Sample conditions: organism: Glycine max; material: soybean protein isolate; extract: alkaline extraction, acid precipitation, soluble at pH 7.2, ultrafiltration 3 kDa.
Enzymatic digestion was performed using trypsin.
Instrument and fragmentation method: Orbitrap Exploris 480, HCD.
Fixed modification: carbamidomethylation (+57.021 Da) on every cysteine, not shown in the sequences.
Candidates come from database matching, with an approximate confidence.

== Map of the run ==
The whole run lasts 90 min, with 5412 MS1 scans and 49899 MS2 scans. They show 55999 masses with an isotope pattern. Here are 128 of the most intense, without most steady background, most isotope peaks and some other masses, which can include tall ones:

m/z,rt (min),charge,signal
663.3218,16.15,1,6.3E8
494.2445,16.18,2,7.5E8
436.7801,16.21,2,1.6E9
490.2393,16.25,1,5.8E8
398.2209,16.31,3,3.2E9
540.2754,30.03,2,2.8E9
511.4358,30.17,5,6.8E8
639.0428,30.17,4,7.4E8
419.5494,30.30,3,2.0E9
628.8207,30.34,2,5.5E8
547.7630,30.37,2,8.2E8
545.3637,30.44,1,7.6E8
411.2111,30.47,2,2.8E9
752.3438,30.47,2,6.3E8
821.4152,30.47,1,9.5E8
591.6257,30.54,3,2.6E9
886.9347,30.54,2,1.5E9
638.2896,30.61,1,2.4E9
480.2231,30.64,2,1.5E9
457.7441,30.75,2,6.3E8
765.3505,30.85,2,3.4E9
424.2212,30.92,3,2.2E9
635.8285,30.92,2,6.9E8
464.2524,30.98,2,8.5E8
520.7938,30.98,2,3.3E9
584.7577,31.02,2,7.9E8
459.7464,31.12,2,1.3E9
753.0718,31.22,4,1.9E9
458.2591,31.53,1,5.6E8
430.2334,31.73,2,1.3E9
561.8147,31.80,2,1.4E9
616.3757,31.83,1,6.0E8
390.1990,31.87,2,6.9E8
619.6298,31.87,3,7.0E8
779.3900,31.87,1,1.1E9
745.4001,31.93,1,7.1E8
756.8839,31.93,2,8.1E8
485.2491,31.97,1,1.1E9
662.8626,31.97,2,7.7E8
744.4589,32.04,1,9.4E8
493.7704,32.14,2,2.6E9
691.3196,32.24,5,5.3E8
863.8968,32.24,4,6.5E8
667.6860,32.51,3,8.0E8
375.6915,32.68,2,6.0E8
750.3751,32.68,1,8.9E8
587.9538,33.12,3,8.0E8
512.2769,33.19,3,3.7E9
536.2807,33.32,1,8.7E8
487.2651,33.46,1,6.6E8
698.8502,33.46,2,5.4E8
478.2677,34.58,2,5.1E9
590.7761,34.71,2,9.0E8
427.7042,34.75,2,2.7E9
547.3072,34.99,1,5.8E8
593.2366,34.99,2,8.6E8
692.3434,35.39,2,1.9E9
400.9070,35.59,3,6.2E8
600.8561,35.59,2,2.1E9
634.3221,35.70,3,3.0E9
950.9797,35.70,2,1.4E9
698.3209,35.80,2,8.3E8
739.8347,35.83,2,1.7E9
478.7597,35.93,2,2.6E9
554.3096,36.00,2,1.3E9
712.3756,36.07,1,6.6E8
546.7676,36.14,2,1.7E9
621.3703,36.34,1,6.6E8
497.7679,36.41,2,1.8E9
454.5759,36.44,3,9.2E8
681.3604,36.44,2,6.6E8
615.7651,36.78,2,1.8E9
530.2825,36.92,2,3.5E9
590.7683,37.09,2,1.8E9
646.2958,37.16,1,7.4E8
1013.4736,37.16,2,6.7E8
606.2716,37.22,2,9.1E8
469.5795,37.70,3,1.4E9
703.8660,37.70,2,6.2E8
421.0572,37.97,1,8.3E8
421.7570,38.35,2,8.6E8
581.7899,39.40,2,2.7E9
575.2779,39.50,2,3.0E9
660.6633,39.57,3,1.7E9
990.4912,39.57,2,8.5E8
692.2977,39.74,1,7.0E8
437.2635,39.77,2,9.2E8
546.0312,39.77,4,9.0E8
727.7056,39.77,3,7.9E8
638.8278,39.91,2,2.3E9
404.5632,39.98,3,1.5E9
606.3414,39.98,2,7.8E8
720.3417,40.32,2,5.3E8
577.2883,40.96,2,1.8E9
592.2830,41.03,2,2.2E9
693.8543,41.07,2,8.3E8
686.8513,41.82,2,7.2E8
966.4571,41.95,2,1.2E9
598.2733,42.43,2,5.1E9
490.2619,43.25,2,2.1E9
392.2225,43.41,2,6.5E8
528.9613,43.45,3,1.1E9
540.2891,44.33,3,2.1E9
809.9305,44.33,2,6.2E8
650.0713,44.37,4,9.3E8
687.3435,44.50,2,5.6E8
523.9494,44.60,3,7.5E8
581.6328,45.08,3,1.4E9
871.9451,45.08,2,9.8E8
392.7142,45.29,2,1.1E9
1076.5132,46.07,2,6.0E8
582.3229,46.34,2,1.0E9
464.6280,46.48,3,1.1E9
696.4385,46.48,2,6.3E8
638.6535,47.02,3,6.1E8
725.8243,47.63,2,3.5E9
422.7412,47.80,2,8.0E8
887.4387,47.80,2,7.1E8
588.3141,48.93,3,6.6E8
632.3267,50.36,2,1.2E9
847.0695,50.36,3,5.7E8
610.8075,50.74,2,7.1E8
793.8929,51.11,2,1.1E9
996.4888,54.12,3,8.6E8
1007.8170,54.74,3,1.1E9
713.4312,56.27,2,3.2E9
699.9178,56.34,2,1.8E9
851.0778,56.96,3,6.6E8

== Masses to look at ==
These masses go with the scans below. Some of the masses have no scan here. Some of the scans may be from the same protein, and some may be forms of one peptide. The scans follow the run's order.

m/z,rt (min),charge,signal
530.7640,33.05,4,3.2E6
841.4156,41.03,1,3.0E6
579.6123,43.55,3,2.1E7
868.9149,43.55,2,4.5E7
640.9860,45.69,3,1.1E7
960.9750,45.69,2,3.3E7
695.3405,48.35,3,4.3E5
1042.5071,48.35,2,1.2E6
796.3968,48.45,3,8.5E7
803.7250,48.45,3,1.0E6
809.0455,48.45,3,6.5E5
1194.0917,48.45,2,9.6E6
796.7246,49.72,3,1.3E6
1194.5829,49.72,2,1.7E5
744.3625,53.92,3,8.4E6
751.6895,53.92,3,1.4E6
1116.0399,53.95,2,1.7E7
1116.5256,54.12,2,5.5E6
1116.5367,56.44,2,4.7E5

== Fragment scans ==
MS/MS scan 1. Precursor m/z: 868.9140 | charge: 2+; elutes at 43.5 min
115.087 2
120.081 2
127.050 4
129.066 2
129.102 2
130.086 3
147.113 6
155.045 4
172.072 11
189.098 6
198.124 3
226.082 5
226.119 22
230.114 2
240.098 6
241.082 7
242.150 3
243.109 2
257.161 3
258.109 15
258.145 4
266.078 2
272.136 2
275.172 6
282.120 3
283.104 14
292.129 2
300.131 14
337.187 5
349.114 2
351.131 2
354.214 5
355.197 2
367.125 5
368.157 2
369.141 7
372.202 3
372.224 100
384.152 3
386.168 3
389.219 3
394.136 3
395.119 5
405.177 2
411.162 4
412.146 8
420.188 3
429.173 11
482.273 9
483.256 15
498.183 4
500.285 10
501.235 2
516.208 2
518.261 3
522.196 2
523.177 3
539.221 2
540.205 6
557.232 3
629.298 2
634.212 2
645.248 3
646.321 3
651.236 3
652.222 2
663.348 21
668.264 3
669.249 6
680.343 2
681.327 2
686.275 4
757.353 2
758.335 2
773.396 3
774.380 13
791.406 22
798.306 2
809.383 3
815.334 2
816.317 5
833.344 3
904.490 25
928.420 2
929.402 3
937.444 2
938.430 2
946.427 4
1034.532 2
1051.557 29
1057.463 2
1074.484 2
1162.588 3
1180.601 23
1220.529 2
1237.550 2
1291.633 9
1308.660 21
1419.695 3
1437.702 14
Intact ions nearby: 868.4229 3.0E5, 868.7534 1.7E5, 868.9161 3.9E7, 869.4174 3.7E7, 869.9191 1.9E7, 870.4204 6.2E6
Annotated peaks: 147.113 (y1 +K) | 275.172 (y2 +Q) | 372.224 (y3 +P) | 500.285 (y4 +Q) | 663.348 (y5 +Y) | 791.406 (y6 +Q) | 904.490 (y7 +L) | 1051.557 (y8 +F) | 1180.601 (y9 +E) | 1308.660 (y10 +Q) | 1437.702 (y11 +E) | 172.072 (b2 +GN) | 300.131 (b3 +Q) | 429.173 (b4 +E) | 557.232 (b5 +Q) | 686.275 (b6 +E) | 833.344 (b7 +F) | 946.427 (b8 +L) | 1074.484 (b9 +Q) | 1237.550 (b10 +Y) | 129.102 (y1-H2O) | 130.086 (y1-NH3) | 257.161 (y2-H2O) | 258.145 (y2-NH3) | 354.214 (y3-H2O) | 355.197 (y3-NH3) | 482.273 (y4-H2O) | 483.256 (y4-NH3) | 646.321 (y5-NH3) | 774.380 (y6-NH3) | 1034.532 (y8-NH3) | 1162.588 (y9-H2O) | 1291.633 (y10-NH3) | 1419.695 (y11-H2O) | 155.045 (b2-NH3) | 282.120 (b3-H2O) | 283.104 (b3-NH3) | 411.162 (b4-H2O) | 412.146 (b4-NH3) | 539.221 (b5-H2O) | 540.205 (b5-NH3) | 668.264 (b6-H2O) | 669.249 (b6-NH3) | 815.334 (b7-H2O) | 816.317 (b7-NH3) | 928.420 (b8-H2O) | 929.402 (b8-NH3) | 1057.463 (b9-NH3) | 1220.529 (b10-NH3) | 272.136 (a3) | 198.124 (int QP-CO) | 226.119 (int QP) | 230.114 (int QE-CO) | 240.098 (int QE-H2O) | 242.150 (int LQ) | 243.109 (int NQ) | 258.109 (int QE) | 292.129 (int QY) | 368.157 (int QEQ-H2O) | 386.168 (int QEQ) | 389.219 (int FLQ) | 405.177 (int QEF) | 420.188 (int QYQ) | 518.261 (int QEFL) | 120.081 (immonium F)
Interpretation: GNQEQEFLQYQPQK 0.99

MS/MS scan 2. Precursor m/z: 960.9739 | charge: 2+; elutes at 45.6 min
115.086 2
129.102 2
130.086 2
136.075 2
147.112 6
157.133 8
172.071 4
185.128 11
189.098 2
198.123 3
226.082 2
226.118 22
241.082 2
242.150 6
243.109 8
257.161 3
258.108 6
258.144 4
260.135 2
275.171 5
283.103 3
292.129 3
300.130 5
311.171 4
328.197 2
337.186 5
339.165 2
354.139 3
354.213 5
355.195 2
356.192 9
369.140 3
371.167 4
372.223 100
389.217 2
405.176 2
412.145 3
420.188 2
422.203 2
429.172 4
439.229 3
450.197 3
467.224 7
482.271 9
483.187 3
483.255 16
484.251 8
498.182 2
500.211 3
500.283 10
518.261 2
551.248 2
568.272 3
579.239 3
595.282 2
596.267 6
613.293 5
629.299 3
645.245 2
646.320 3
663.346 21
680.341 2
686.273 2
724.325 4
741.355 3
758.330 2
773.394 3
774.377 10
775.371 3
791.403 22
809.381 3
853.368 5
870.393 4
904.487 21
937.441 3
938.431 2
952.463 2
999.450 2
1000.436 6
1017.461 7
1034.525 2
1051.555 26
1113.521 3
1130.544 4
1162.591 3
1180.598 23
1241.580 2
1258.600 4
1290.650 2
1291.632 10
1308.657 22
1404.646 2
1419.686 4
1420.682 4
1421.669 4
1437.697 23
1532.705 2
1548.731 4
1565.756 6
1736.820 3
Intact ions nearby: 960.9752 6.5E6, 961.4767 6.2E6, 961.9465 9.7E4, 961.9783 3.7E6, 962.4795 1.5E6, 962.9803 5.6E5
Compared with scan 1, this peptide measures about 184.12 Da heavier. Recurring here: that scan's y4, y5, y6, y7, y8, y9, y10 and y11. Moved by the same mass: scan 1's b2 to 356.192 (b4 here), b3 to 484.251 (b5 here), b4 to 613.293 (b6 here), b5 to 741.355 (b7 here), b6 to 870.393 (b8 here).
Annotated peaks: 147.112 (y1 +K) | 275.171 (y2 +Q) | 372.223 (y3 +P) | 500.283 (y4 +Q) | 663.346 (y5 +Y) | 791.403 (y6 +Q) | 904.487 (y7 +L) | 1051.555 (y8 +F) | 1180.598 (y9 +E) | 1308.657 (y10 +Q) | 1437.697 (y11 +E) | 1565.756 (y12 +Q) | 1736.820 (y14 +GN) | 185.128 (b2 +LA) | 242.150 (b3 +G) | 356.192 (b4 +N) | 484.251 (b5 +Q) | 613.293 (b6 +E) | 741.355 (b7 +Q) | 870.393 (b8 +E) | 1017.461 (b9 +F) | 1130.544 (b10 +L) | 1258.600 (b11 +Q) | 1421.669 (b12 +Y) | 129.102 (y1-H2O) | 130.086 (y1-NH3) | 257.161 (y2-H2O) | 258.144 (y2-NH3) | 354.213 (y3-H2O) | 355.195 (y3-NH3) | 482.271 (y4-H2O) | 483.255 (y4-NH3) | 646.320 (y5-NH3) | 774.377 (y6-NH3) | 1034.525 (y8-NH3) | 1162.591 (y9-H2O) | 1290.650 (y10-H2O) | 1291.632 (y10-NH3) | 1419.686 (y11-H2O) | 1420.682 (y11-NH3) | 1548.731 (y12-NH3) | 339.165 (b4-NH3) | 467.224 (b5-NH3) | 595.282 (b6-H2O) | 596.267 (b6-NH3) | 724.325 (b7-NH3) | 853.368 (b8-NH3) | 999.450 (b9-H2O) | 1000.436 (b9-NH3) | 1113.521 (b10-NH3) | 1241.580 (b11-NH3) | 1404.646 (b12-NH3) | 1532.705 (b13-NH3) | 157.133 (a2) | 328.197 (a4) | 952.463 (precursor-NH3++) | 172.071 (int GN) | 198.123 (int QP-CO) | 226.118 (int QP) | 243.109 (int NQ) | 258.108 (int QE) | 292.129 (int QY) | 300.130 (int GNQ) | 371.167 (int AGNQ) | 389.217 (int FLQ) | 405.176 (int QEF) | 420.188 (int QYQ) | 429.172 (int GNQE) | 500.211 (int NQEQ) | 518.261 (int QEFL) | 136.075 (immonium Y)
Interpretation: LAGNQEQEFLQYQPQK 0.99

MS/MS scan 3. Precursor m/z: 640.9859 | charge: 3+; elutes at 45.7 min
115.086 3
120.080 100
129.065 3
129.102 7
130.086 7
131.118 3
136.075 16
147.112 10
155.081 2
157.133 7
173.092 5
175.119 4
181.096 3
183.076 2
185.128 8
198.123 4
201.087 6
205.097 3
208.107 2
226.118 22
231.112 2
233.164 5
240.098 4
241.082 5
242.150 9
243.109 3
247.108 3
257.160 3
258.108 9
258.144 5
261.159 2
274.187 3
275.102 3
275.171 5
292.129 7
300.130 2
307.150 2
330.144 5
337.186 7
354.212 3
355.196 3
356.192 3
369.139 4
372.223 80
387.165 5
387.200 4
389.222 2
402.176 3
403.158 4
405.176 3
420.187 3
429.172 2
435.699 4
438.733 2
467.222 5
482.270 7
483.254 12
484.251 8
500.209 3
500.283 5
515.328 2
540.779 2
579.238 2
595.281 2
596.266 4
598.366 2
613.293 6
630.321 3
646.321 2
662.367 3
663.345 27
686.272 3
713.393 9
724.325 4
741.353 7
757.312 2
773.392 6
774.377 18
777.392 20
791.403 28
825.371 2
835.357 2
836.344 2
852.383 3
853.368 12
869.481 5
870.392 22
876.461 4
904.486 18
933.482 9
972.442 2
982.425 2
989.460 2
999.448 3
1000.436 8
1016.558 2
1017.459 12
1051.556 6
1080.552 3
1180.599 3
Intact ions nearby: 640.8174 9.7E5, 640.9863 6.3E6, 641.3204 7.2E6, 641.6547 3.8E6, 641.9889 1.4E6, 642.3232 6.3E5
Same neutral mass as scan 2, in a different charge state and at about the same time. Recurring here: that scan's y2, y3, y4, y5, y6, y7, y8 and y9.
Annotated peaks: 147.112 (y1 +K) | 275.171 (y2 +Q) | 372.223 (y3 +P) | 500.283 (y4 +Q) | 663.345 (y5 +Y) | 791.403 (y6 +Q) | 904.486 (y7 +L) | 1051.556 (y8 +F) | 1180.599 (y9 +E) | 185.128 (b2 +LA) | 242.150 (b3 +G) | 356.192 (b4 +N) | 484.251 (b5 +Q) | 613.293 (b6 +E) | 741.353 (b7 +Q) | 870.392 (b8 +E) | 1017.459 (b9 +F) | 129.102 (y1-H2O) | 130.086 (y1-NH3) | 257.160 (y2-H2O) | 258.144 (y2-NH3) | 354.212 (y3-H2O) | 355.196 (y3-NH3) | 482.270 (y4-H2O) | 483.254 (y4-NH3) | 646.321 (y5-NH3) | 774.377 (y6-NH3) | 467.222 (b5-NH3) | 595.281 (b6-H2O) | 596.266 (b6-NH3) | 724.325 (b7-NH3) | 852.383 (b8-H2O) | 853.368 (b8-NH3) | 999.448 (b9-H2O) | 1000.436 (b9-NH3) | 157.133 (a2) | 989.460 (a9) | 129.065 (int AG) | 198.123 (int QP-CO) | 226.118 (int QP) | 233.164 (int FL-CO) | 240.098 (int QE-H2O) | 243.109 (int NQ) | 258.108 (int QE) | 261.159 (int FL) | 292.129 (int QY) | 300.130 (int GNQ) | 387.165 (int QEF-H2O) | 405.176 (int QEF) | 420.187 (int QYQ) | 429.172 (int GNQE) | 500.209 (int NQEQ) | 120.080 (immonium F) | 136.075 (immonium Y)
Interpretation: LAGNQEQEFLQYQPQK 0.99

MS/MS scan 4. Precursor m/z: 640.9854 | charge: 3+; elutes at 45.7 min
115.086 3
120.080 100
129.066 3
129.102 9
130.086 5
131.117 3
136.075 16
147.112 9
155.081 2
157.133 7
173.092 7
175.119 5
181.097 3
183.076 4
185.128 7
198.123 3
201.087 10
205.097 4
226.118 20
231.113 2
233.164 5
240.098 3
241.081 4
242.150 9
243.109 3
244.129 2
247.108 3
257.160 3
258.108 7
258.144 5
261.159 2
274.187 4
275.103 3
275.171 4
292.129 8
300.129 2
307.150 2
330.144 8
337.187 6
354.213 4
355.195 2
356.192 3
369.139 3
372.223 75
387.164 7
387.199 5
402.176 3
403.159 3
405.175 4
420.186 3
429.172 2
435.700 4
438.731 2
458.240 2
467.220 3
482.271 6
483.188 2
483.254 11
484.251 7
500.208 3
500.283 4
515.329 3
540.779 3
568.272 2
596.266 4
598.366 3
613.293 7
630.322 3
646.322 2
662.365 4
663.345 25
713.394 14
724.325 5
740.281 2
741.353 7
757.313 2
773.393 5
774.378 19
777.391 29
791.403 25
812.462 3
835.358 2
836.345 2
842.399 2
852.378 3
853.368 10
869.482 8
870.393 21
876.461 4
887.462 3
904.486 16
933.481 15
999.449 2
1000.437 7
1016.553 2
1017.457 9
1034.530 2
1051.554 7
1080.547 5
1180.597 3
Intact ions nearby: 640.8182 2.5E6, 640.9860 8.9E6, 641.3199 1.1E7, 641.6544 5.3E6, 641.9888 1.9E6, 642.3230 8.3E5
Same neutral mass as scan 2, in a different charge state and at about the same time. The peaks in common include that scan's y2, y3, y4, y5, y6, y7, y8 and y9.
Annotated peaks: 147.112 (y1 +K) | 275.171 (y2 +Q) | 372.223 (y3 +P) | 500.283 (y4 +Q) | 663.345 (y5 +Y) | 791.403 (y6 +Q) | 904.486 (y7 +L) | 1051.554 (y8 +F) | 1180.597 (y9 +E) | 185.128 (b2 +LA) | 242.150 (b3 +G) | 356.192 (b4 +N) | 484.251 (b5 +Q) | 613.293 (b6 +E) | 741.353 (b7 +Q) | 870.393 (b8 +E) | 1017.457 (b9 +F) | 129.102 (y1-H2O) | 130.086 (y1-NH3) | 257.160 (y2-H2O) | 258.144 (y2-NH3) | 354.213 (y3-H2O) | 355.195 (y3-NH3) | 482.271 (y4-H2O) | 483.254 (y4-NH3) | 646.322 (y5-NH3) | 774.378 (y6-NH3) | 887.462 (y7-NH3) | 1034.530 (y8-NH3) | 467.220 (b5-NH3) | 596.266 (b6-NH3) | 724.325 (b7-NH3) | 852.378 (b8-H2O) | 853.368 (b8-NH3) | 999.449 (b9-H2O) | 1000.437 (b9-NH3) | 157.133 (a2) | 842.399 (a8) | 129.066 (int AG) | 198.123 (int QP-CO) | 226.118 (int QP) | 233.164 (int FL-CO) | 240.098 (int QE-H2O) | 243.109 (int NQ) | 258.108 (int QE) | 261.159 (int FL) | 292.129 (int QY) | 300.129 (int GNQ) | 387.164 (int QEF-H2O) | 405.175 (int QEF) | 420.186 (int QYQ) | 429.172 (int GNQE) | 500.208 (int NQEQ) | 120.080 (immonium F) | 136.075 (immonium Y)
Interpretation: LAGNQEQEFLQYQPQK 0.99

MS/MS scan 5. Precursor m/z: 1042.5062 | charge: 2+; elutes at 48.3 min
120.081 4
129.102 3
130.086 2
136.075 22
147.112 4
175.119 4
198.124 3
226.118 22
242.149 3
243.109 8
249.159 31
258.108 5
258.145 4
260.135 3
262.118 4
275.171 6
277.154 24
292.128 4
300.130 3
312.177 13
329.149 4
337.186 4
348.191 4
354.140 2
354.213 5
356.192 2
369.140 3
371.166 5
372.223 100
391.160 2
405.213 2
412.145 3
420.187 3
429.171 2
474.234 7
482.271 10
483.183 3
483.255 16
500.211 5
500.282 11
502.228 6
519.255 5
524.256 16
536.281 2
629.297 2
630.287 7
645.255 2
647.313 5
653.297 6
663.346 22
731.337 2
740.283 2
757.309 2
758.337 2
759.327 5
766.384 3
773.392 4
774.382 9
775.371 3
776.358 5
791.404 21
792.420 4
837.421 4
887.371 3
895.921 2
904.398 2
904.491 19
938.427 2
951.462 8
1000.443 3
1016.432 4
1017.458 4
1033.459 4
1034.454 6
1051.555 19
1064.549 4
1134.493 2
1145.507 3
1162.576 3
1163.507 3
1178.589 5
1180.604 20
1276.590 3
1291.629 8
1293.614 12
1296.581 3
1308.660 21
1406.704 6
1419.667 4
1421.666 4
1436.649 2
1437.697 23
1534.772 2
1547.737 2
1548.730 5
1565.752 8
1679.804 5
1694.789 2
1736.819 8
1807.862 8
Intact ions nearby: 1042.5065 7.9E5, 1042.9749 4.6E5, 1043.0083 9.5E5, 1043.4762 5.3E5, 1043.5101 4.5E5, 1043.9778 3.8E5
Compared with scan 3, the neutral mass is about 163.06 Da heavier. The peaks in common include scan 3's y2, y3, y4, y5, y6, y7, y8 and y9. Shifted by that mass: that scan's b2 to 348.191 (b3 here), b3 to 405.213 (b4 here), b4 to 519.255 (b5 here), b5 to 647.313 (b6 here), b6 to 776.358 (b7 here).
Annotated peaks: 147.112 (y1 +K) | 275.171 (y2 +Q) | 372.223 (y3 +P) | 500.282 (y4 +Q) | 663.346 (y5 +Y) | 791.404 (y6 +Q) | 904.491 (y7 +L) | 1051.555 (y8 +F) | 1180.604 (y9 +E) | 1308.660 (y10 +Q) | 1437.697 (y11 +E) | 1565.752 (y12 +Q) | 1679.804 (y13 +N) | 1736.819 (y14 +G) | 1807.862 (y15 +A) | 277.154 (b2 +YL) | 348.191 (b3 +A) | 405.213 (b4 +G) | 519.255 (b5 +N) | 647.313 (b6 +Q) | 776.358 (b7 +E) | 1033.459 (b9 +QE) | 1293.614 (b11 +FL) | 1421.666 (b12 +Q) | 129.102 (y1-H2O) | 130.086 (y1-NH3) | 258.145 (y2-NH3) | 354.213 (y3-H2O) | 482.271 (y4-H2O) | 483.255 (y4-NH3) | 774.382 (y6-NH3) | 1162.576 (y9-H2O) | 1291.629 (y10-NH3) | 1547.737 (y12-H2O) | 1548.730 (y12-NH3) | 895.921 (y15-NH3++) | 502.228 (b5-NH3) | 629.297 (b6-H2O) | 630.287 (b6-NH3) | 759.327 (b7-NH3) | 1016.432 (b9-NH3) | 1163.507 (b10-NH3) | 1276.590 (b11-NH3) | 1694.789 (b14-H2O) | 249.159 (a2) | 198.124 (int QP-CO) | 226.118 (int QP) | 242.149 (int LQ) | 243.109 (int NQ) | 258.108 (int QE) | 292.128 (int QY) | 300.130 (int GNQ) | 356.192 (int LAGN) | 371.166 (int AGNQ) | 420.187 (int QYQ) | 429.171 (int GNQE) | 500.211 (int NQEQ) | 120.081 (immonium F) | 136.075 (immonium Y)
Interpretation: YLAGNQEQEFLQYQPQK 0.99

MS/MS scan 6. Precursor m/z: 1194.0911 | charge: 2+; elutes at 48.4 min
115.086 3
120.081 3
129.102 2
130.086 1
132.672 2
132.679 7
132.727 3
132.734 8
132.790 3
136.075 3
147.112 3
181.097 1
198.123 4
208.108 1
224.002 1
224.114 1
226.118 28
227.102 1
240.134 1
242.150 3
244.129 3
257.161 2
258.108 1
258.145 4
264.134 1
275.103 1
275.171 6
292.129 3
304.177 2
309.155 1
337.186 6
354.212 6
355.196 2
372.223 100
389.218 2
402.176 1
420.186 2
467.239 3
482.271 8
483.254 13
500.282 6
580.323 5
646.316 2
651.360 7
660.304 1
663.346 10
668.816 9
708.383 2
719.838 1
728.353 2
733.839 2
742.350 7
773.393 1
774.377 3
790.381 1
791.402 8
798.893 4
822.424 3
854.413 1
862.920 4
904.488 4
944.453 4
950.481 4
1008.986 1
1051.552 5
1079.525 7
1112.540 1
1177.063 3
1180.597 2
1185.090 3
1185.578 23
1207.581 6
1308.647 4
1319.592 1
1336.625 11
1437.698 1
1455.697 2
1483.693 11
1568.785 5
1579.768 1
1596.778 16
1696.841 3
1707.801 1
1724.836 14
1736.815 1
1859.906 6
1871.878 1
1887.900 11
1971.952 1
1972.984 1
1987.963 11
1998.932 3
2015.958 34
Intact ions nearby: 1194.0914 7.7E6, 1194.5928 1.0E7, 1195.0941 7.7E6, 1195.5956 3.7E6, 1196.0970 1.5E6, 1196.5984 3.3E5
Against scan 5, this peptide measures about 303.17 Da heavier. Recurring here: scan 5's y5, y6, y7, y8, y9, y10, y11 and y14. Moved by the same mass: that scan's b2 to 580.323 (b4 here), b3 to 651.360 (b5 here), b4 to 708.383 (b6 here), b5 to 822.424 (b7 here), b6 to 950.481 (b8 here).
Annotated peaks: 147.112 (y1 +K) | 275.171 (y2 +Q) | 372.223 (y3 +P) | 500.282 (y4 +Q) | 663.346 (y5 +Y) | 791.402 (y6 +Q) | 904.488 (y7 +L) | 1051.552 (y8 +F) | 1180.597 (y9 +E) | 1308.647 (y10 +Q) | 1437.698 (y11 +E) | 1736.815 (y14 +GNQ) | 304.177 (b2 +RF) | 467.239 (b3 +Y) | 580.323 (b4 +L) | 651.360 (b5 +A) | 708.383 (b6 +G) | 822.424 (b7 +N) | 950.481 (b8 +Q) | 1079.525 (b9 +E) | 1207.581 (b10 +Q) | 1336.625 (b11 +E) | 668.816 (b11++) | 1483.693 (b12 +F) | 742.350 (b12++) | 1596.778 (b13 +L) | 798.893 (b13++) | 1724.836 (b14 +Q) | 862.920 (b14++) | 1887.900 (b15 +Y) | 944.453 (b15++) | 2015.958 (b16 +Q) | 129.102 (y1-H2O) | 130.086 (y1-NH3) | 257.161 (y2-H2O) | 258.145 (y2-NH3) | 354.212 (y3-H2O) | 355.196 (y3-NH3) | 482.271 (y4-H2O) | 483.254 (y4-NH3) | 646.316 (y5-NH3) | 774.377 (y6-NH3) | 1319.592 (b11-NH3) | 660.304 (b11-NH3++) | 733.839 (b12-NH3++) | 790.381 (b13-NH3++) | 1707.801 (b14-NH3) | 854.413 (b14-NH3++) | 1998.932 (b16-NH3) | 1455.697 (a12) | 1568.785 (a13) | 1696.841 (a14) | 1859.906 (a15) | 1987.963 (a16) | 1185.090 (precursor-H2O++) | 1185.578 (precursor-NH3++) | 198.123 (int QP-CO) | 226.118 (int QP) | 242.150 (int LQ) | 258.108 (int QE) | 264.134 (int QY-CO) | 292.129 (int QY) | 389.218 (int FLQ) | 420.186 (int QYQ) | 120.081 (immonium F) | 136.075 (immonium Y)
Interpretation: RFYLAGNQEQEFLQYQPQK 0.99

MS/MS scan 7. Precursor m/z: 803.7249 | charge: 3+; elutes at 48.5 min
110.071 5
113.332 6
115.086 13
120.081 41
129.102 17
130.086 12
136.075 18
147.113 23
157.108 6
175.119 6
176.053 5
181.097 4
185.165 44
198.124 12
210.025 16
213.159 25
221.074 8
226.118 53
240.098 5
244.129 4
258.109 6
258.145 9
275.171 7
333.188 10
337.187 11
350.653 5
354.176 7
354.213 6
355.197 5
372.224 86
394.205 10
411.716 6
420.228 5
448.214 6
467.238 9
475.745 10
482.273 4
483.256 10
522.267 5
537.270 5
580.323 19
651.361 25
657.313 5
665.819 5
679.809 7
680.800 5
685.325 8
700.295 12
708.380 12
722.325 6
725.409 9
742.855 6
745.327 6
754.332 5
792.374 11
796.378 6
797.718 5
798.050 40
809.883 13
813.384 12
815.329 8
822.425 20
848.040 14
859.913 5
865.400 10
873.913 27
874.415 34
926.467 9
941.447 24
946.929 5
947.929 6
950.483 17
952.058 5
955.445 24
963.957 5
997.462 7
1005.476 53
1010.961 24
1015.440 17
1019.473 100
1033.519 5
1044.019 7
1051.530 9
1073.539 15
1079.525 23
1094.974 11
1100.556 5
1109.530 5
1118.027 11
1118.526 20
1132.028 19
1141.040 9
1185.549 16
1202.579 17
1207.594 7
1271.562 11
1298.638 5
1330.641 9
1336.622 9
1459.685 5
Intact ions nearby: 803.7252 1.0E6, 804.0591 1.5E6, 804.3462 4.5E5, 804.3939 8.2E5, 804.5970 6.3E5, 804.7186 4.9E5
Annotated peaks: none made
Interpretation: no peptide assigned

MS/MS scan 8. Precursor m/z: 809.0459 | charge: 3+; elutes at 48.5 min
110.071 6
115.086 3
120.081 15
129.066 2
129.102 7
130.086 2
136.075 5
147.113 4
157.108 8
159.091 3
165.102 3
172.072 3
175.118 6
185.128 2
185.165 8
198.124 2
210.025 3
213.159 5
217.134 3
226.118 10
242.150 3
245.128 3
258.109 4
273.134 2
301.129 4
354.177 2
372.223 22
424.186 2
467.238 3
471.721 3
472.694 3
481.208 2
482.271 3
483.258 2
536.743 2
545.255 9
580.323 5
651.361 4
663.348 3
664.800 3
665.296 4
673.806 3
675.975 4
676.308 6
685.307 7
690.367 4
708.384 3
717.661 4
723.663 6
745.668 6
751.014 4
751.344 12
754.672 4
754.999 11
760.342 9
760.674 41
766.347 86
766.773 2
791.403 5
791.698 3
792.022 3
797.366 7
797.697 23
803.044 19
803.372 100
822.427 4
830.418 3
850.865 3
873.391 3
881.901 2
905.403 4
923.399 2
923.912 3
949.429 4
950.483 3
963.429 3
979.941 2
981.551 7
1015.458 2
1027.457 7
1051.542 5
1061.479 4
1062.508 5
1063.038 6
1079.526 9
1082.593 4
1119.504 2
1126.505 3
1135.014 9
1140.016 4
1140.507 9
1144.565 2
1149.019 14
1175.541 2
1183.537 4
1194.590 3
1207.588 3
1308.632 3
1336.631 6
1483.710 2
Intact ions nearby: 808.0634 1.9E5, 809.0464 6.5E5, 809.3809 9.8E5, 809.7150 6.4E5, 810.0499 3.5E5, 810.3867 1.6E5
Annotated peaks: none made
Interpretation: not identified

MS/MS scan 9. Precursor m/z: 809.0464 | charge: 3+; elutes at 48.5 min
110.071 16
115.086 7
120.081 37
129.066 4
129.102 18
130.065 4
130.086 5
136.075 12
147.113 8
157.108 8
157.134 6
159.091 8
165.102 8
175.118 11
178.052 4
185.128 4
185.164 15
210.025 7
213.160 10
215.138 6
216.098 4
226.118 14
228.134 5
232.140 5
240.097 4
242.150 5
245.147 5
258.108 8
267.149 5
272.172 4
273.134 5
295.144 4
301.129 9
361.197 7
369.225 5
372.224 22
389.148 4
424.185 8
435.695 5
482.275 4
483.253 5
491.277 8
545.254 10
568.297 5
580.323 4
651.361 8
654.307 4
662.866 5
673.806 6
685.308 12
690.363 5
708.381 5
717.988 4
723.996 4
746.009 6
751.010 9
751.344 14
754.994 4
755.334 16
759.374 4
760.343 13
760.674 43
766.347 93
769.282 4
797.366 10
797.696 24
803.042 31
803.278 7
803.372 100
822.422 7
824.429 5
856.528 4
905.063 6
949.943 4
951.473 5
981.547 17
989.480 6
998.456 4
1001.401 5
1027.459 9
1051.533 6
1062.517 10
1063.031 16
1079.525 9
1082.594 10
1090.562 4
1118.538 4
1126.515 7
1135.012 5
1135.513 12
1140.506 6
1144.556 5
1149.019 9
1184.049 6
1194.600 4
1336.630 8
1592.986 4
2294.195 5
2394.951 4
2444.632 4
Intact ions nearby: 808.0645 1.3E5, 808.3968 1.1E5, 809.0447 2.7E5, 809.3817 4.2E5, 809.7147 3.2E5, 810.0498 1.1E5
Annotated peaks: none made
Interpretation: no peptide assigned

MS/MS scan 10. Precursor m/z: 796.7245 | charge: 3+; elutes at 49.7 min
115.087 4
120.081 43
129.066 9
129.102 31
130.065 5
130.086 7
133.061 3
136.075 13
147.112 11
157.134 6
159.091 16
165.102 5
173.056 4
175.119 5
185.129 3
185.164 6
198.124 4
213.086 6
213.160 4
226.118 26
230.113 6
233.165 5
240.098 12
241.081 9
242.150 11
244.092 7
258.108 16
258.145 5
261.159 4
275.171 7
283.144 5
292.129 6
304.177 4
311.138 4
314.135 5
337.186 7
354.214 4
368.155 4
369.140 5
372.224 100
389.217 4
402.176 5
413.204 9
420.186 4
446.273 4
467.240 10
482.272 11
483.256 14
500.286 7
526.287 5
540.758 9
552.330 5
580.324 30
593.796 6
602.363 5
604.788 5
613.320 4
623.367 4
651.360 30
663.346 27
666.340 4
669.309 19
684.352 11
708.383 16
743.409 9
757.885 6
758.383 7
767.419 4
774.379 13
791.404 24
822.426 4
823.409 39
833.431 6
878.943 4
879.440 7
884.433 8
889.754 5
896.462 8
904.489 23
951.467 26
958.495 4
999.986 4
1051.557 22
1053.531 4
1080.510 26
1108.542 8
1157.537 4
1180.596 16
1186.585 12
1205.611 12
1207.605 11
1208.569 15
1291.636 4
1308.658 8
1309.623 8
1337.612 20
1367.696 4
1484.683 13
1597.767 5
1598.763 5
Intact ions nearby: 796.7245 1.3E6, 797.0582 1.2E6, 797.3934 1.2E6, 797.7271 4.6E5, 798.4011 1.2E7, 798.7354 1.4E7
Compared with scan 6, the neutral mass is about 0.98 Da heavier. The peaks in common include that scan's y3, y4, y5, y6, y7, y8, y9 and y10. Moved by the same mass: that scan's b7 to 823.409, b8 to 951.467, b9 to 1080.510, b10 to 1208.569, b11 to 1337.612.
Annotated peaks: 147.112 (y1 +K) | 275.171 (y2 +Q) | 372.224 (y3 +P) | 500.286 (y4 +Q) | 663.346 (y5 +Y) | 791.404 (y6 +Q) | 904.489 (y7 +L) | 1051.557 (y8 +F) | 526.287 (y8++) | 1180.596 (y9 +E) | 1308.658 (y10 +Q) | 304.177 (b2 +RF) | 467.240 (b3 +Y) | 580.324 (b4 +L) | 651.360 (b5 +A) | 708.383 (b6 +G) | 823.409 (b7 +N[Deamidated]) | 951.467 (b8 +Q) | 1080.510 (b9 +E) | 540.758 (b9++) | 1208.569 (b10 +Q) | 604.788 (b10++) | 1337.612 (b11 +E) | 669.309 (b11++) | 1484.683 (b12 +F) | 1597.767 (b13 +L) | 129.102 (y1-H2O) | 130.086 (y1-NH3) | 258.145 (y2-NH3) | 354.214 (y3-H2O) | 482.272 (y4-H2O) | 483.256 (y4-NH3) | 774.379 (y6-NH3) | 1291.636 (y10-NH3) | 552.330 (a4) | 623.367 (a5) | 1309.623 (a11) | 129.066 (int AG) | 157.134 (int LA-CO) | 173.056 (int GN[Deamidated]) | 185.129 (int LA) | 198.124 (int QP-CO) | 226.118 (int QP) | 230.113 (int QE-CO) | 233.165 (int FL-CO) | 240.098 (int QE-H2O) | 242.150 (int LQ) | 244.092 (int N[Deamidated]Q) | 258.108 (int QE) | 261.159 (int FL) | 283.144 (int FY-CO) | 292.129 (int QY) | 311.138 (int FY) | 389.217 (int FLQ) | 420.186 (int QYQ) | 120.081 (immonium F) | 136.075 (immonium Y) | 1598.763 (b13 iso1)
Interpretation: RFYLAGN[Deamidated]QEQEFLQYQPQK 0.95

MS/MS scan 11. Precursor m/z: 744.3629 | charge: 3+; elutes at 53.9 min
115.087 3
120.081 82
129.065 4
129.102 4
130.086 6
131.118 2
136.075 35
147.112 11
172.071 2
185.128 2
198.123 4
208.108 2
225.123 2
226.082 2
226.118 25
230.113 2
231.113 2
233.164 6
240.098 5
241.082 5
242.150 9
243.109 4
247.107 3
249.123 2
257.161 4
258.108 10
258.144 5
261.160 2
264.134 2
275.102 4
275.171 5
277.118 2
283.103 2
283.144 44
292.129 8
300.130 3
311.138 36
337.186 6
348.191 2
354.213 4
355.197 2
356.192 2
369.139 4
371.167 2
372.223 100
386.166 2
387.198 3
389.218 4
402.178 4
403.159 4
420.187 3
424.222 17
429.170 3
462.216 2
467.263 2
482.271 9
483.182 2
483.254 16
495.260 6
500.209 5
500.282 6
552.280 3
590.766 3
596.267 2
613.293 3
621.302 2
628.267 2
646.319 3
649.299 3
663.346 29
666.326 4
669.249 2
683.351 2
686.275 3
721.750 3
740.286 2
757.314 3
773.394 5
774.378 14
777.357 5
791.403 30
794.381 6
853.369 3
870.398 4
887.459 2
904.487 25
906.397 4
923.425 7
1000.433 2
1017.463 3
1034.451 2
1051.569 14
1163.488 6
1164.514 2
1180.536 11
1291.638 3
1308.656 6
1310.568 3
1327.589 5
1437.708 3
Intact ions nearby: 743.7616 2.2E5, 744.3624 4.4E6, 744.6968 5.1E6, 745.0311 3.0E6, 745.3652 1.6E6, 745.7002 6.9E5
Against scan 5, this peptide measures about 147.07 Da heavier. Shared peaks include that scan's y2, y3, y4, y5, y6, y7, y10 and y11. Moved by the same mass: that scan's b2 to 424.222 (b3 here), b3 to 495.260 (b4 here), b4 to 552.280 (b5 here), b5 to 666.326 (b6 here), b6 to 794.381 (b7 here).
Annotated peaks: 147.112 (y1 +K) | 275.171 (y2 +Q) | 372.223 (y3 +P) | 500.282 (y4 +Q) | 663.346 (y5 +Y) | 791.403 (y6 +Q) | 904.487 (y7 +L) | 1308.656 (y10 +QEF) | 1437.708 (y11 +E) | 311.138 (b2 +FY) | 424.222 (b3 +L) | 495.260 (b4 +A) | 552.280 (b5 +G) | 666.326 (b6 +N) | 794.381 (b7 +Q) | 923.425 (b8 +E) | 1180.536 (b10 +QE) | 1327.589 (b11 +F) | 129.102 (y1-H2O) | 130.086 (y1-NH3) | 257.161 (y2-H2O) | 258.144 (y2-NH3) | 354.213 (y3-H2O) | 355.197 (y3-NH3) | 482.271 (y4-H2O) | 483.254 (y4-NH3) | 646.319 (y5-NH3) | 774.378 (y6-NH3) | 887.459 (y7-NH3) | 1291.638 (y10-NH3) | 649.299 (b6-NH3) | 777.357 (b7-NH3) | 906.397 (b8-NH3) | 1034.451 (b9-NH3) | 1310.568 (b11-NH3) | 283.144 (a2) | 467.263 (a4) | 129.065 (int AG) | 172.071 (int GN) | 185.128 (int LA) | 198.123 (int QP-CO) | 226.118 (int QP) | 230.113 (int QE-CO) | 233.164 (int FL-CO) | 240.098 (int QE-H2O) | 242.150 (int LQ) | 243.109 (int NQ) | 249.123 (int EF-CO) | 258.108 (int QE) | 261.160 (int FL) | 264.134 (int QY-CO) | 277.118 (int EF) | 292.129 (int QY) | 300.130 (int GNQ) | 348.191 (int YLA) | 356.192 (int LAGN) | 371.167 (int AGNQ) | 386.166 (int QEQ) | 389.218 (int FLQ) | 420.187 (int QYQ) | 429.170 (int GNQE) | 500.209 (int NQEQ) | 120.081 (immonium F) | 136.075 (immonium Y)
Interpretation: FYLAGNQEQEFLQYQPQK 0.99

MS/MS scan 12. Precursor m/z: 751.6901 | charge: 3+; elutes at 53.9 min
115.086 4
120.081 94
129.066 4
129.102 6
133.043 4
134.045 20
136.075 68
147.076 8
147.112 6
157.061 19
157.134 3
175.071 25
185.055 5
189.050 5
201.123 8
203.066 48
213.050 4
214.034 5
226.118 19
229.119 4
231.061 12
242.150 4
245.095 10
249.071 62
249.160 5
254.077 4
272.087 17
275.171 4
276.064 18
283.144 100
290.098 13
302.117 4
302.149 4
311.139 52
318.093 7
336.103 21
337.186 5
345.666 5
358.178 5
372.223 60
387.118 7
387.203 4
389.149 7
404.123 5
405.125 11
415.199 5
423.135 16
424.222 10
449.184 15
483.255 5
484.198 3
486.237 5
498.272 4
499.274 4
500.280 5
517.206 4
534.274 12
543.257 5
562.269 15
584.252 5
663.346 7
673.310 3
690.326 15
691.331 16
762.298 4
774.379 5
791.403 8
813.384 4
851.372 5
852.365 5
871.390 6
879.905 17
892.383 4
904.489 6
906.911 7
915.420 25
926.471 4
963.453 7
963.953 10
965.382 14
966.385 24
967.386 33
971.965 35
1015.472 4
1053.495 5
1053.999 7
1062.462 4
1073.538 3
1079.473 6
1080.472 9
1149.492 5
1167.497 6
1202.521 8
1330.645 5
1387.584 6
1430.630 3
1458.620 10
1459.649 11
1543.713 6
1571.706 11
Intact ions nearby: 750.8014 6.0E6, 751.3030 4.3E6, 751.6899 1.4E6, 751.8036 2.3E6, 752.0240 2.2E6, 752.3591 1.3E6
Relative to scan 11, the neutral mass is about 21.98 Da heavier. Recurring here: that scan's b3, y1, y2, y3, y4, y5, y6 and y7. Moved by the same mass: that scan's y10 to 1330.645.
Annotated peaks: 147.112 (y1 +K) | 275.171 (y2 +Q) | 372.223 (y3 +P) | 500.280 (y4 +Q) | 663.346 (y5 +Y) | 791.403 (y6 +Q) | 904.489 (y7 +L) | 1330.645 (y10 +QE[Cation:Na]F) | 879.905 (y14++) | 915.420 (y15++ +A) | 971.965 (y16++ +L) | 1053.495 (y17++ +Y) | 311.139 (b2 +FY) | 424.222 (b3 +L) | 129.102 (y1-H2O) | 483.255 (y4-NH3) | 774.379 (y6-NH3) | 871.390 (y14-NH3++) | 906.911 (y15-NH3++) | 963.453 (y16-NH3++) | 534.274 (b5-H2O) | 283.144 (a2) | 129.066 (int AG) | 226.118 (int QP) | 242.150 (int LQ) | 120.081 (immonium F) | 136.075 (immonium Y) | 963.953 (y16-NH3++ iso1) | 1053.999 (y17++ iso1)
Interpretation: FYLAGNQEQEFLQYQPQK plus a sodium ion in place of a proton (+21.982 Da), site not determined 0.90

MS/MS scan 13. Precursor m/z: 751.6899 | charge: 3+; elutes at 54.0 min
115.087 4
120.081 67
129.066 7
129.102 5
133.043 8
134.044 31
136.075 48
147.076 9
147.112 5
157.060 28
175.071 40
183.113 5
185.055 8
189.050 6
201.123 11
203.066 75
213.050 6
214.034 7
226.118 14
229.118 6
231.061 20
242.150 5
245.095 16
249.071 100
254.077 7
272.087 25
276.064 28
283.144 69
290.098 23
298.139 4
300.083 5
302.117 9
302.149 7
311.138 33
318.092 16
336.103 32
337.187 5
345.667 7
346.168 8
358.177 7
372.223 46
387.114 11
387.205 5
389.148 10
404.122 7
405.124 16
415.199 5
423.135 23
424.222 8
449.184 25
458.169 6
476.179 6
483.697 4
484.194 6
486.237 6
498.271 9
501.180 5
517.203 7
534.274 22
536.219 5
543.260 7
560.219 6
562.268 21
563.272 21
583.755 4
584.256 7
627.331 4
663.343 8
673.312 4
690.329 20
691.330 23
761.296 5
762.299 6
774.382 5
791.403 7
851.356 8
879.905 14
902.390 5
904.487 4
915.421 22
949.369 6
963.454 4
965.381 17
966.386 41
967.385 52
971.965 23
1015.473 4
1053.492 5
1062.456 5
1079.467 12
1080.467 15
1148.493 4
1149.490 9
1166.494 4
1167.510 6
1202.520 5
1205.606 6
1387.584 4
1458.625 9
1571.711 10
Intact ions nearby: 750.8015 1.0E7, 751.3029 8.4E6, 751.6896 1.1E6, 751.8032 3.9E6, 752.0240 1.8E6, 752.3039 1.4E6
Same precursor as scan 12 and at about the same time. Recurring here: that scan's y3, y5, y6, y7, y14++, y15++, y16++ and y17++.
Annotated peaks: 147.112 (y1 +K) | 372.223 (y3 +PQ) | 663.343 (y5 +YQ) | 791.403 (y6 +Q) | 904.487 (y7 +L) | 879.905 (y14++) | 915.421 (y15++ +A) | 971.965 (y16++ +L) | 1053.492 (y17++ +Y) | 311.138 (b2 +FY) | 424.222 (b3 +L) | 129.102 (y1-H2O) | 774.382 (y6-NH3) | 963.454 (y16-NH3++) | 534.274 (b5-H2O) | 283.144 (a2) | 242.150 (int LAG) | 120.081 (immonium F) | 136.075 (immonium Y)
Interpretation: FYLAGNQEQEFLQYQPQK + a sodium ion in place of a proton (+21.982 Da) (site open) 0.90

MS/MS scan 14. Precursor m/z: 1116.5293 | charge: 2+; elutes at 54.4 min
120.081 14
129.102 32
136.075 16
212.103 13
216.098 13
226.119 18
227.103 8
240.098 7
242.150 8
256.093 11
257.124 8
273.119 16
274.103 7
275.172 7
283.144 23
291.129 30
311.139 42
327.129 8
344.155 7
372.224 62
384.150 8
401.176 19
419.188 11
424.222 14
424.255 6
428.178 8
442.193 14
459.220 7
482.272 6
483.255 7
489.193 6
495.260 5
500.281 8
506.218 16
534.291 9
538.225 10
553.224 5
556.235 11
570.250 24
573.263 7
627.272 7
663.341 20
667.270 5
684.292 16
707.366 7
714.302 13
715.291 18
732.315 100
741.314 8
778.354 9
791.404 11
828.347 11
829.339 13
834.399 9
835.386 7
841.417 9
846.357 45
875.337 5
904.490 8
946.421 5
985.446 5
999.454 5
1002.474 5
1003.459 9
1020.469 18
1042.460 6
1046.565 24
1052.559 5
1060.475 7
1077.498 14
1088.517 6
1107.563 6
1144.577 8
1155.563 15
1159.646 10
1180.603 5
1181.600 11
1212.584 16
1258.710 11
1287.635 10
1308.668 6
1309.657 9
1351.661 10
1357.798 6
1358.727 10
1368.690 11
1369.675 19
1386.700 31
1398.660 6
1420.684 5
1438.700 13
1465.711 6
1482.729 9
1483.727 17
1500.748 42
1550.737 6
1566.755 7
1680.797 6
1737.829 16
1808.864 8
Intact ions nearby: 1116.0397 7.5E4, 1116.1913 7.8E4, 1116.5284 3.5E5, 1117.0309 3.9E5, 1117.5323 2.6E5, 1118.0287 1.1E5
Against scan 11, the neutral mass is about 0.98 Da heavier. Shared peaks include that scan's b3, b4, y2, y3, y4, y5, y6 and y7. Shifted by that mass: scan 11's y10 to 1309.657, y11 to 1438.700.
Annotated peaks: 275.172 (y2 +QK) | 372.224 (y3 +P) | 500.281 (y4 +Q) | 663.341 (y5 +Y) | 791.404 (y6 +Q) | 904.490 (y7 +L) | 1180.603 (y9 +EF) | 1309.657 (y10 +Q[Deamidated]) | 1438.700 (y11 +E) | 1566.755 (y12 +Q) | 1680.797 (y13 +N) | 1737.829 (y14 +G) | 1808.864 (y15 +A) | 311.139 (b2 +FY) | 424.222 (b3 +L) | 495.260 (b4 +A) | 129.102 (y1-H2O) | 482.272 (y4-H2O) | 483.255 (y4-NH3) | 1420.684 (y11-H2O) | 283.144 (a2) | 242.150 (int LAG) | 120.081 (immonium F) | 136.075 (immonium Y)
Interpretation: FYLAGNQEQ[Deamidated]EFLQYQPQK 0.80 / FYLAGNQ[Deamidated]EQEFLQYQPQK 0.10

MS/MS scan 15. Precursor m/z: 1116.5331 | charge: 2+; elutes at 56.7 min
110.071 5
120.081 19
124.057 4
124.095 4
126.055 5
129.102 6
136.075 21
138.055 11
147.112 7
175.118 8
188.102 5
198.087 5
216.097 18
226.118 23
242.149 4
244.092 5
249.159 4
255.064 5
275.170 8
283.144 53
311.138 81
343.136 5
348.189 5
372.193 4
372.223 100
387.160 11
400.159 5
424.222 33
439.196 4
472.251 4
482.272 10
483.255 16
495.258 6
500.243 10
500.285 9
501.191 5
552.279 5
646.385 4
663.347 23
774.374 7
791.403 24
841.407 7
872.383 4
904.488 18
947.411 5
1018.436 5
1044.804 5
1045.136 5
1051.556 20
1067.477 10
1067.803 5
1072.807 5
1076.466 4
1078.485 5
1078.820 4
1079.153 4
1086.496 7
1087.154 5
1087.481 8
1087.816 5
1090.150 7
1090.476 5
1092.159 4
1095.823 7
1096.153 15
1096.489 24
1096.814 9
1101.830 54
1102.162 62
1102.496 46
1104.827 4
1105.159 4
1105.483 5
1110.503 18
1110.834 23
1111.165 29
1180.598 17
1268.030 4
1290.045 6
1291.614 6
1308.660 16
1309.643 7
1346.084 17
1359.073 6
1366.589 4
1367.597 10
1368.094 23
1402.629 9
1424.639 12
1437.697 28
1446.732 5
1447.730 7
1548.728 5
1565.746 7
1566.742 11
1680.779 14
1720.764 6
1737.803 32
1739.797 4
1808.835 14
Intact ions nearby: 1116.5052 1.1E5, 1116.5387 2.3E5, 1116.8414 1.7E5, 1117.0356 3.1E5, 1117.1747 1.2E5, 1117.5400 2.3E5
Compared with scan 11, this peptide measures about 0.98 Da heavier. Recurring here: scan 11's y2, y3, y4, y5, y6, y7, y10 and y11.
Annotated peaks: 147.112 (y1 +K) | 275.170 (y2 +Q) | 372.223 (y3 +P) | 500.285 (y4 +Q) | 663.347 (y5 +Y) | 791.403 (y6 +Q) | 904.488 (y7 +L) | 1051.556 (y8 +F) | 1180.598 (y9 +E) | 1308.660 (y10 +Q) | 1437.697 (y11 +E) | 1566.742 (y12 +Q[Deamidated]) | 1680.779 (y13 +N) | 1737.803 (y14 +G) | 1808.835 (y15 +A) | 311.138 (b2 +FY) | 424.222 (b3 +L) | 495.258 (b4 +A) | 552.279 (b5 +G) | 129.102 (y1-H2O) | 482.272 (y4-H2O) | 483.255 (y4-NH3) | 774.374 (y6-NH3) | 1548.728 (y12-H2O) | 1720.764 (y14-NH3) | 1424.639 (b12-NH3) | 283.144 (a2) | 216.097 (int NQ[Deamidated]-CO) | 226.118 (int QP) | 242.149 (int LQ) | 244.092 (int NQ[Deamidated]) | 348.189 (int YLA) | 501.191 (int NQ[Deamidated]EQ) | 120.081 (immonium F) | 136.075 (immonium Y)
Interpretation: FYLAGNQ[Deamidated]EQEFLQYQPQK 0.60 / FYLAGN[Deamidated]QEQEFLQYQPQK 0.40

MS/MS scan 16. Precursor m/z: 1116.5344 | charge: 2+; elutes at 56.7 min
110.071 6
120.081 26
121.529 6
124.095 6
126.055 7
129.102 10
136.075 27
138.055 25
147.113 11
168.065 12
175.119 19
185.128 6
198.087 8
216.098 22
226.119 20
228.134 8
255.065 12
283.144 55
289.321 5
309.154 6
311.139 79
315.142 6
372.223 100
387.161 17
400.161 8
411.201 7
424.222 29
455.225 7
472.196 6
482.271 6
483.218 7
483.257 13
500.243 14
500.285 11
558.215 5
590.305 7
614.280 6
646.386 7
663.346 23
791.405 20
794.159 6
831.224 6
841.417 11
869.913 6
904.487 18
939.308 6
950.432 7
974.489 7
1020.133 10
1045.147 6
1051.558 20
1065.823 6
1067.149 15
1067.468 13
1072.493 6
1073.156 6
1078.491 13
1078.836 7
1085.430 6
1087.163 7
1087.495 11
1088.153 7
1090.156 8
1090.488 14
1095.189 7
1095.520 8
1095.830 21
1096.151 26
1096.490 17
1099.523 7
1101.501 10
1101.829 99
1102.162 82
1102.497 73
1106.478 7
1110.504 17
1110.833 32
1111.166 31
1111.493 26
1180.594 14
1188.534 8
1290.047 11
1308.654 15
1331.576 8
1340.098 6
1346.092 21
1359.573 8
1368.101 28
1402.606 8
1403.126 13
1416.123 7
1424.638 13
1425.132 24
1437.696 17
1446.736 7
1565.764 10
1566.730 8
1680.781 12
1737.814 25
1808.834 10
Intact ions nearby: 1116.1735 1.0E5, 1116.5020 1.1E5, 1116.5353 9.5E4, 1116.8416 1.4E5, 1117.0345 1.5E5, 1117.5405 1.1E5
Compared with scan 11, the neutral mass is about 0.99 Da heavier. The peaks in common include scan 11's y1, y3, y4, y5, y6, y7, y10 and y11.
Annotated peaks: 147.113 (y1 +K) | 372.223 (y3 +PQ) | 500.285 (y4 +Q) | 663.346 (y5 +Y) | 791.405 (y6 +Q) | 904.487 (y7 +L) | 1051.558 (y8 +F) | 1180.594 (y9 +E) | 1308.654 (y10 +Q) | 1437.696 (y11 +E) | 1565.764 (y12 +Q) | 1680.781 (y13 +N[Deamidated]) | 1737.814 (y14 +G) | 1808.834 (y15 +A) | 311.139 (b2 +FY) | 424.222 (b3 +L) | 129.102 (y1-H2O) | 482.271 (y4-H2O) | 483.257 (y4-NH3) | 1424.638 (b12-NH3) | 283.144 (a2) | 120.081 (immonium F) | 136.075 (immonium Y)
Interpretation: FYLAGN[Deamidated]QEQEFLQYQPQK 0.75 / FYLAGNQ[Deamidated]EQEFLQYQPQK 0.20

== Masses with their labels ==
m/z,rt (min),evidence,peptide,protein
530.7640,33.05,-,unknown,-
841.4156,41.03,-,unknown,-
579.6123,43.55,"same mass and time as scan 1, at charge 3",GNQEQEFLQYQPQK,GY3
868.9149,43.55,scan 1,GNQEQEFLQYQPQK,GY3
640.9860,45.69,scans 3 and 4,LAGNQEQEFLQYQPQK,GY3
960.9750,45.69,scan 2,LAGNQEQEFLQYQPQK,GY3
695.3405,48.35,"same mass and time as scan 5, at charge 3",YLAGNQEQEFLQYQPQK,GY3
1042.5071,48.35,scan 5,YLAGNQEQEFLQYQPQK,GY3
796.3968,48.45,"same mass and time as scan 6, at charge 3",RFYLAGNQEQEFLQYQPQK,GY3
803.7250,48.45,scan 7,unknown,-
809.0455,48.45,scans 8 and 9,unknown,-
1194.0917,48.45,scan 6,RFYLAGNQEQEFLQYQPQK,GY3
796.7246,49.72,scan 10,RFYLAGN[Deamidated]QEQEFLQYQPQK,GY3
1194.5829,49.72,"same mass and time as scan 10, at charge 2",RFYLAGN[Deamidated]QEQEFLQYQPQK,GY3
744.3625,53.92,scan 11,FYLAGNQEQEFLQYQPQK,GY3
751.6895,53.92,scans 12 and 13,FYLAGNQEQEFLQYQPQK with a sodium ion in place of a proton (+21.982 Da) (unlocalised),GY3
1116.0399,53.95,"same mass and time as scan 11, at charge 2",FYLAGNQEQEFLQYQPQK,GY3
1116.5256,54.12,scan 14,FYLAGNQEQ[Deamidated]EFLQYQPQK (site uncertain),GY3
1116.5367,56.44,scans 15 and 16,FYLAGN[Deamidated]QEQEFLQYQPQK (site uncertain),GY3

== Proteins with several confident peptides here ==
- Scans 1, 2, 3, 4, 5, 6, 10, 11, 12, 13, 14, 15 and 16: 5 peptides of Glycinin G3 (GY3, P11828). These scans cover residues 178-196 of its 481 residues.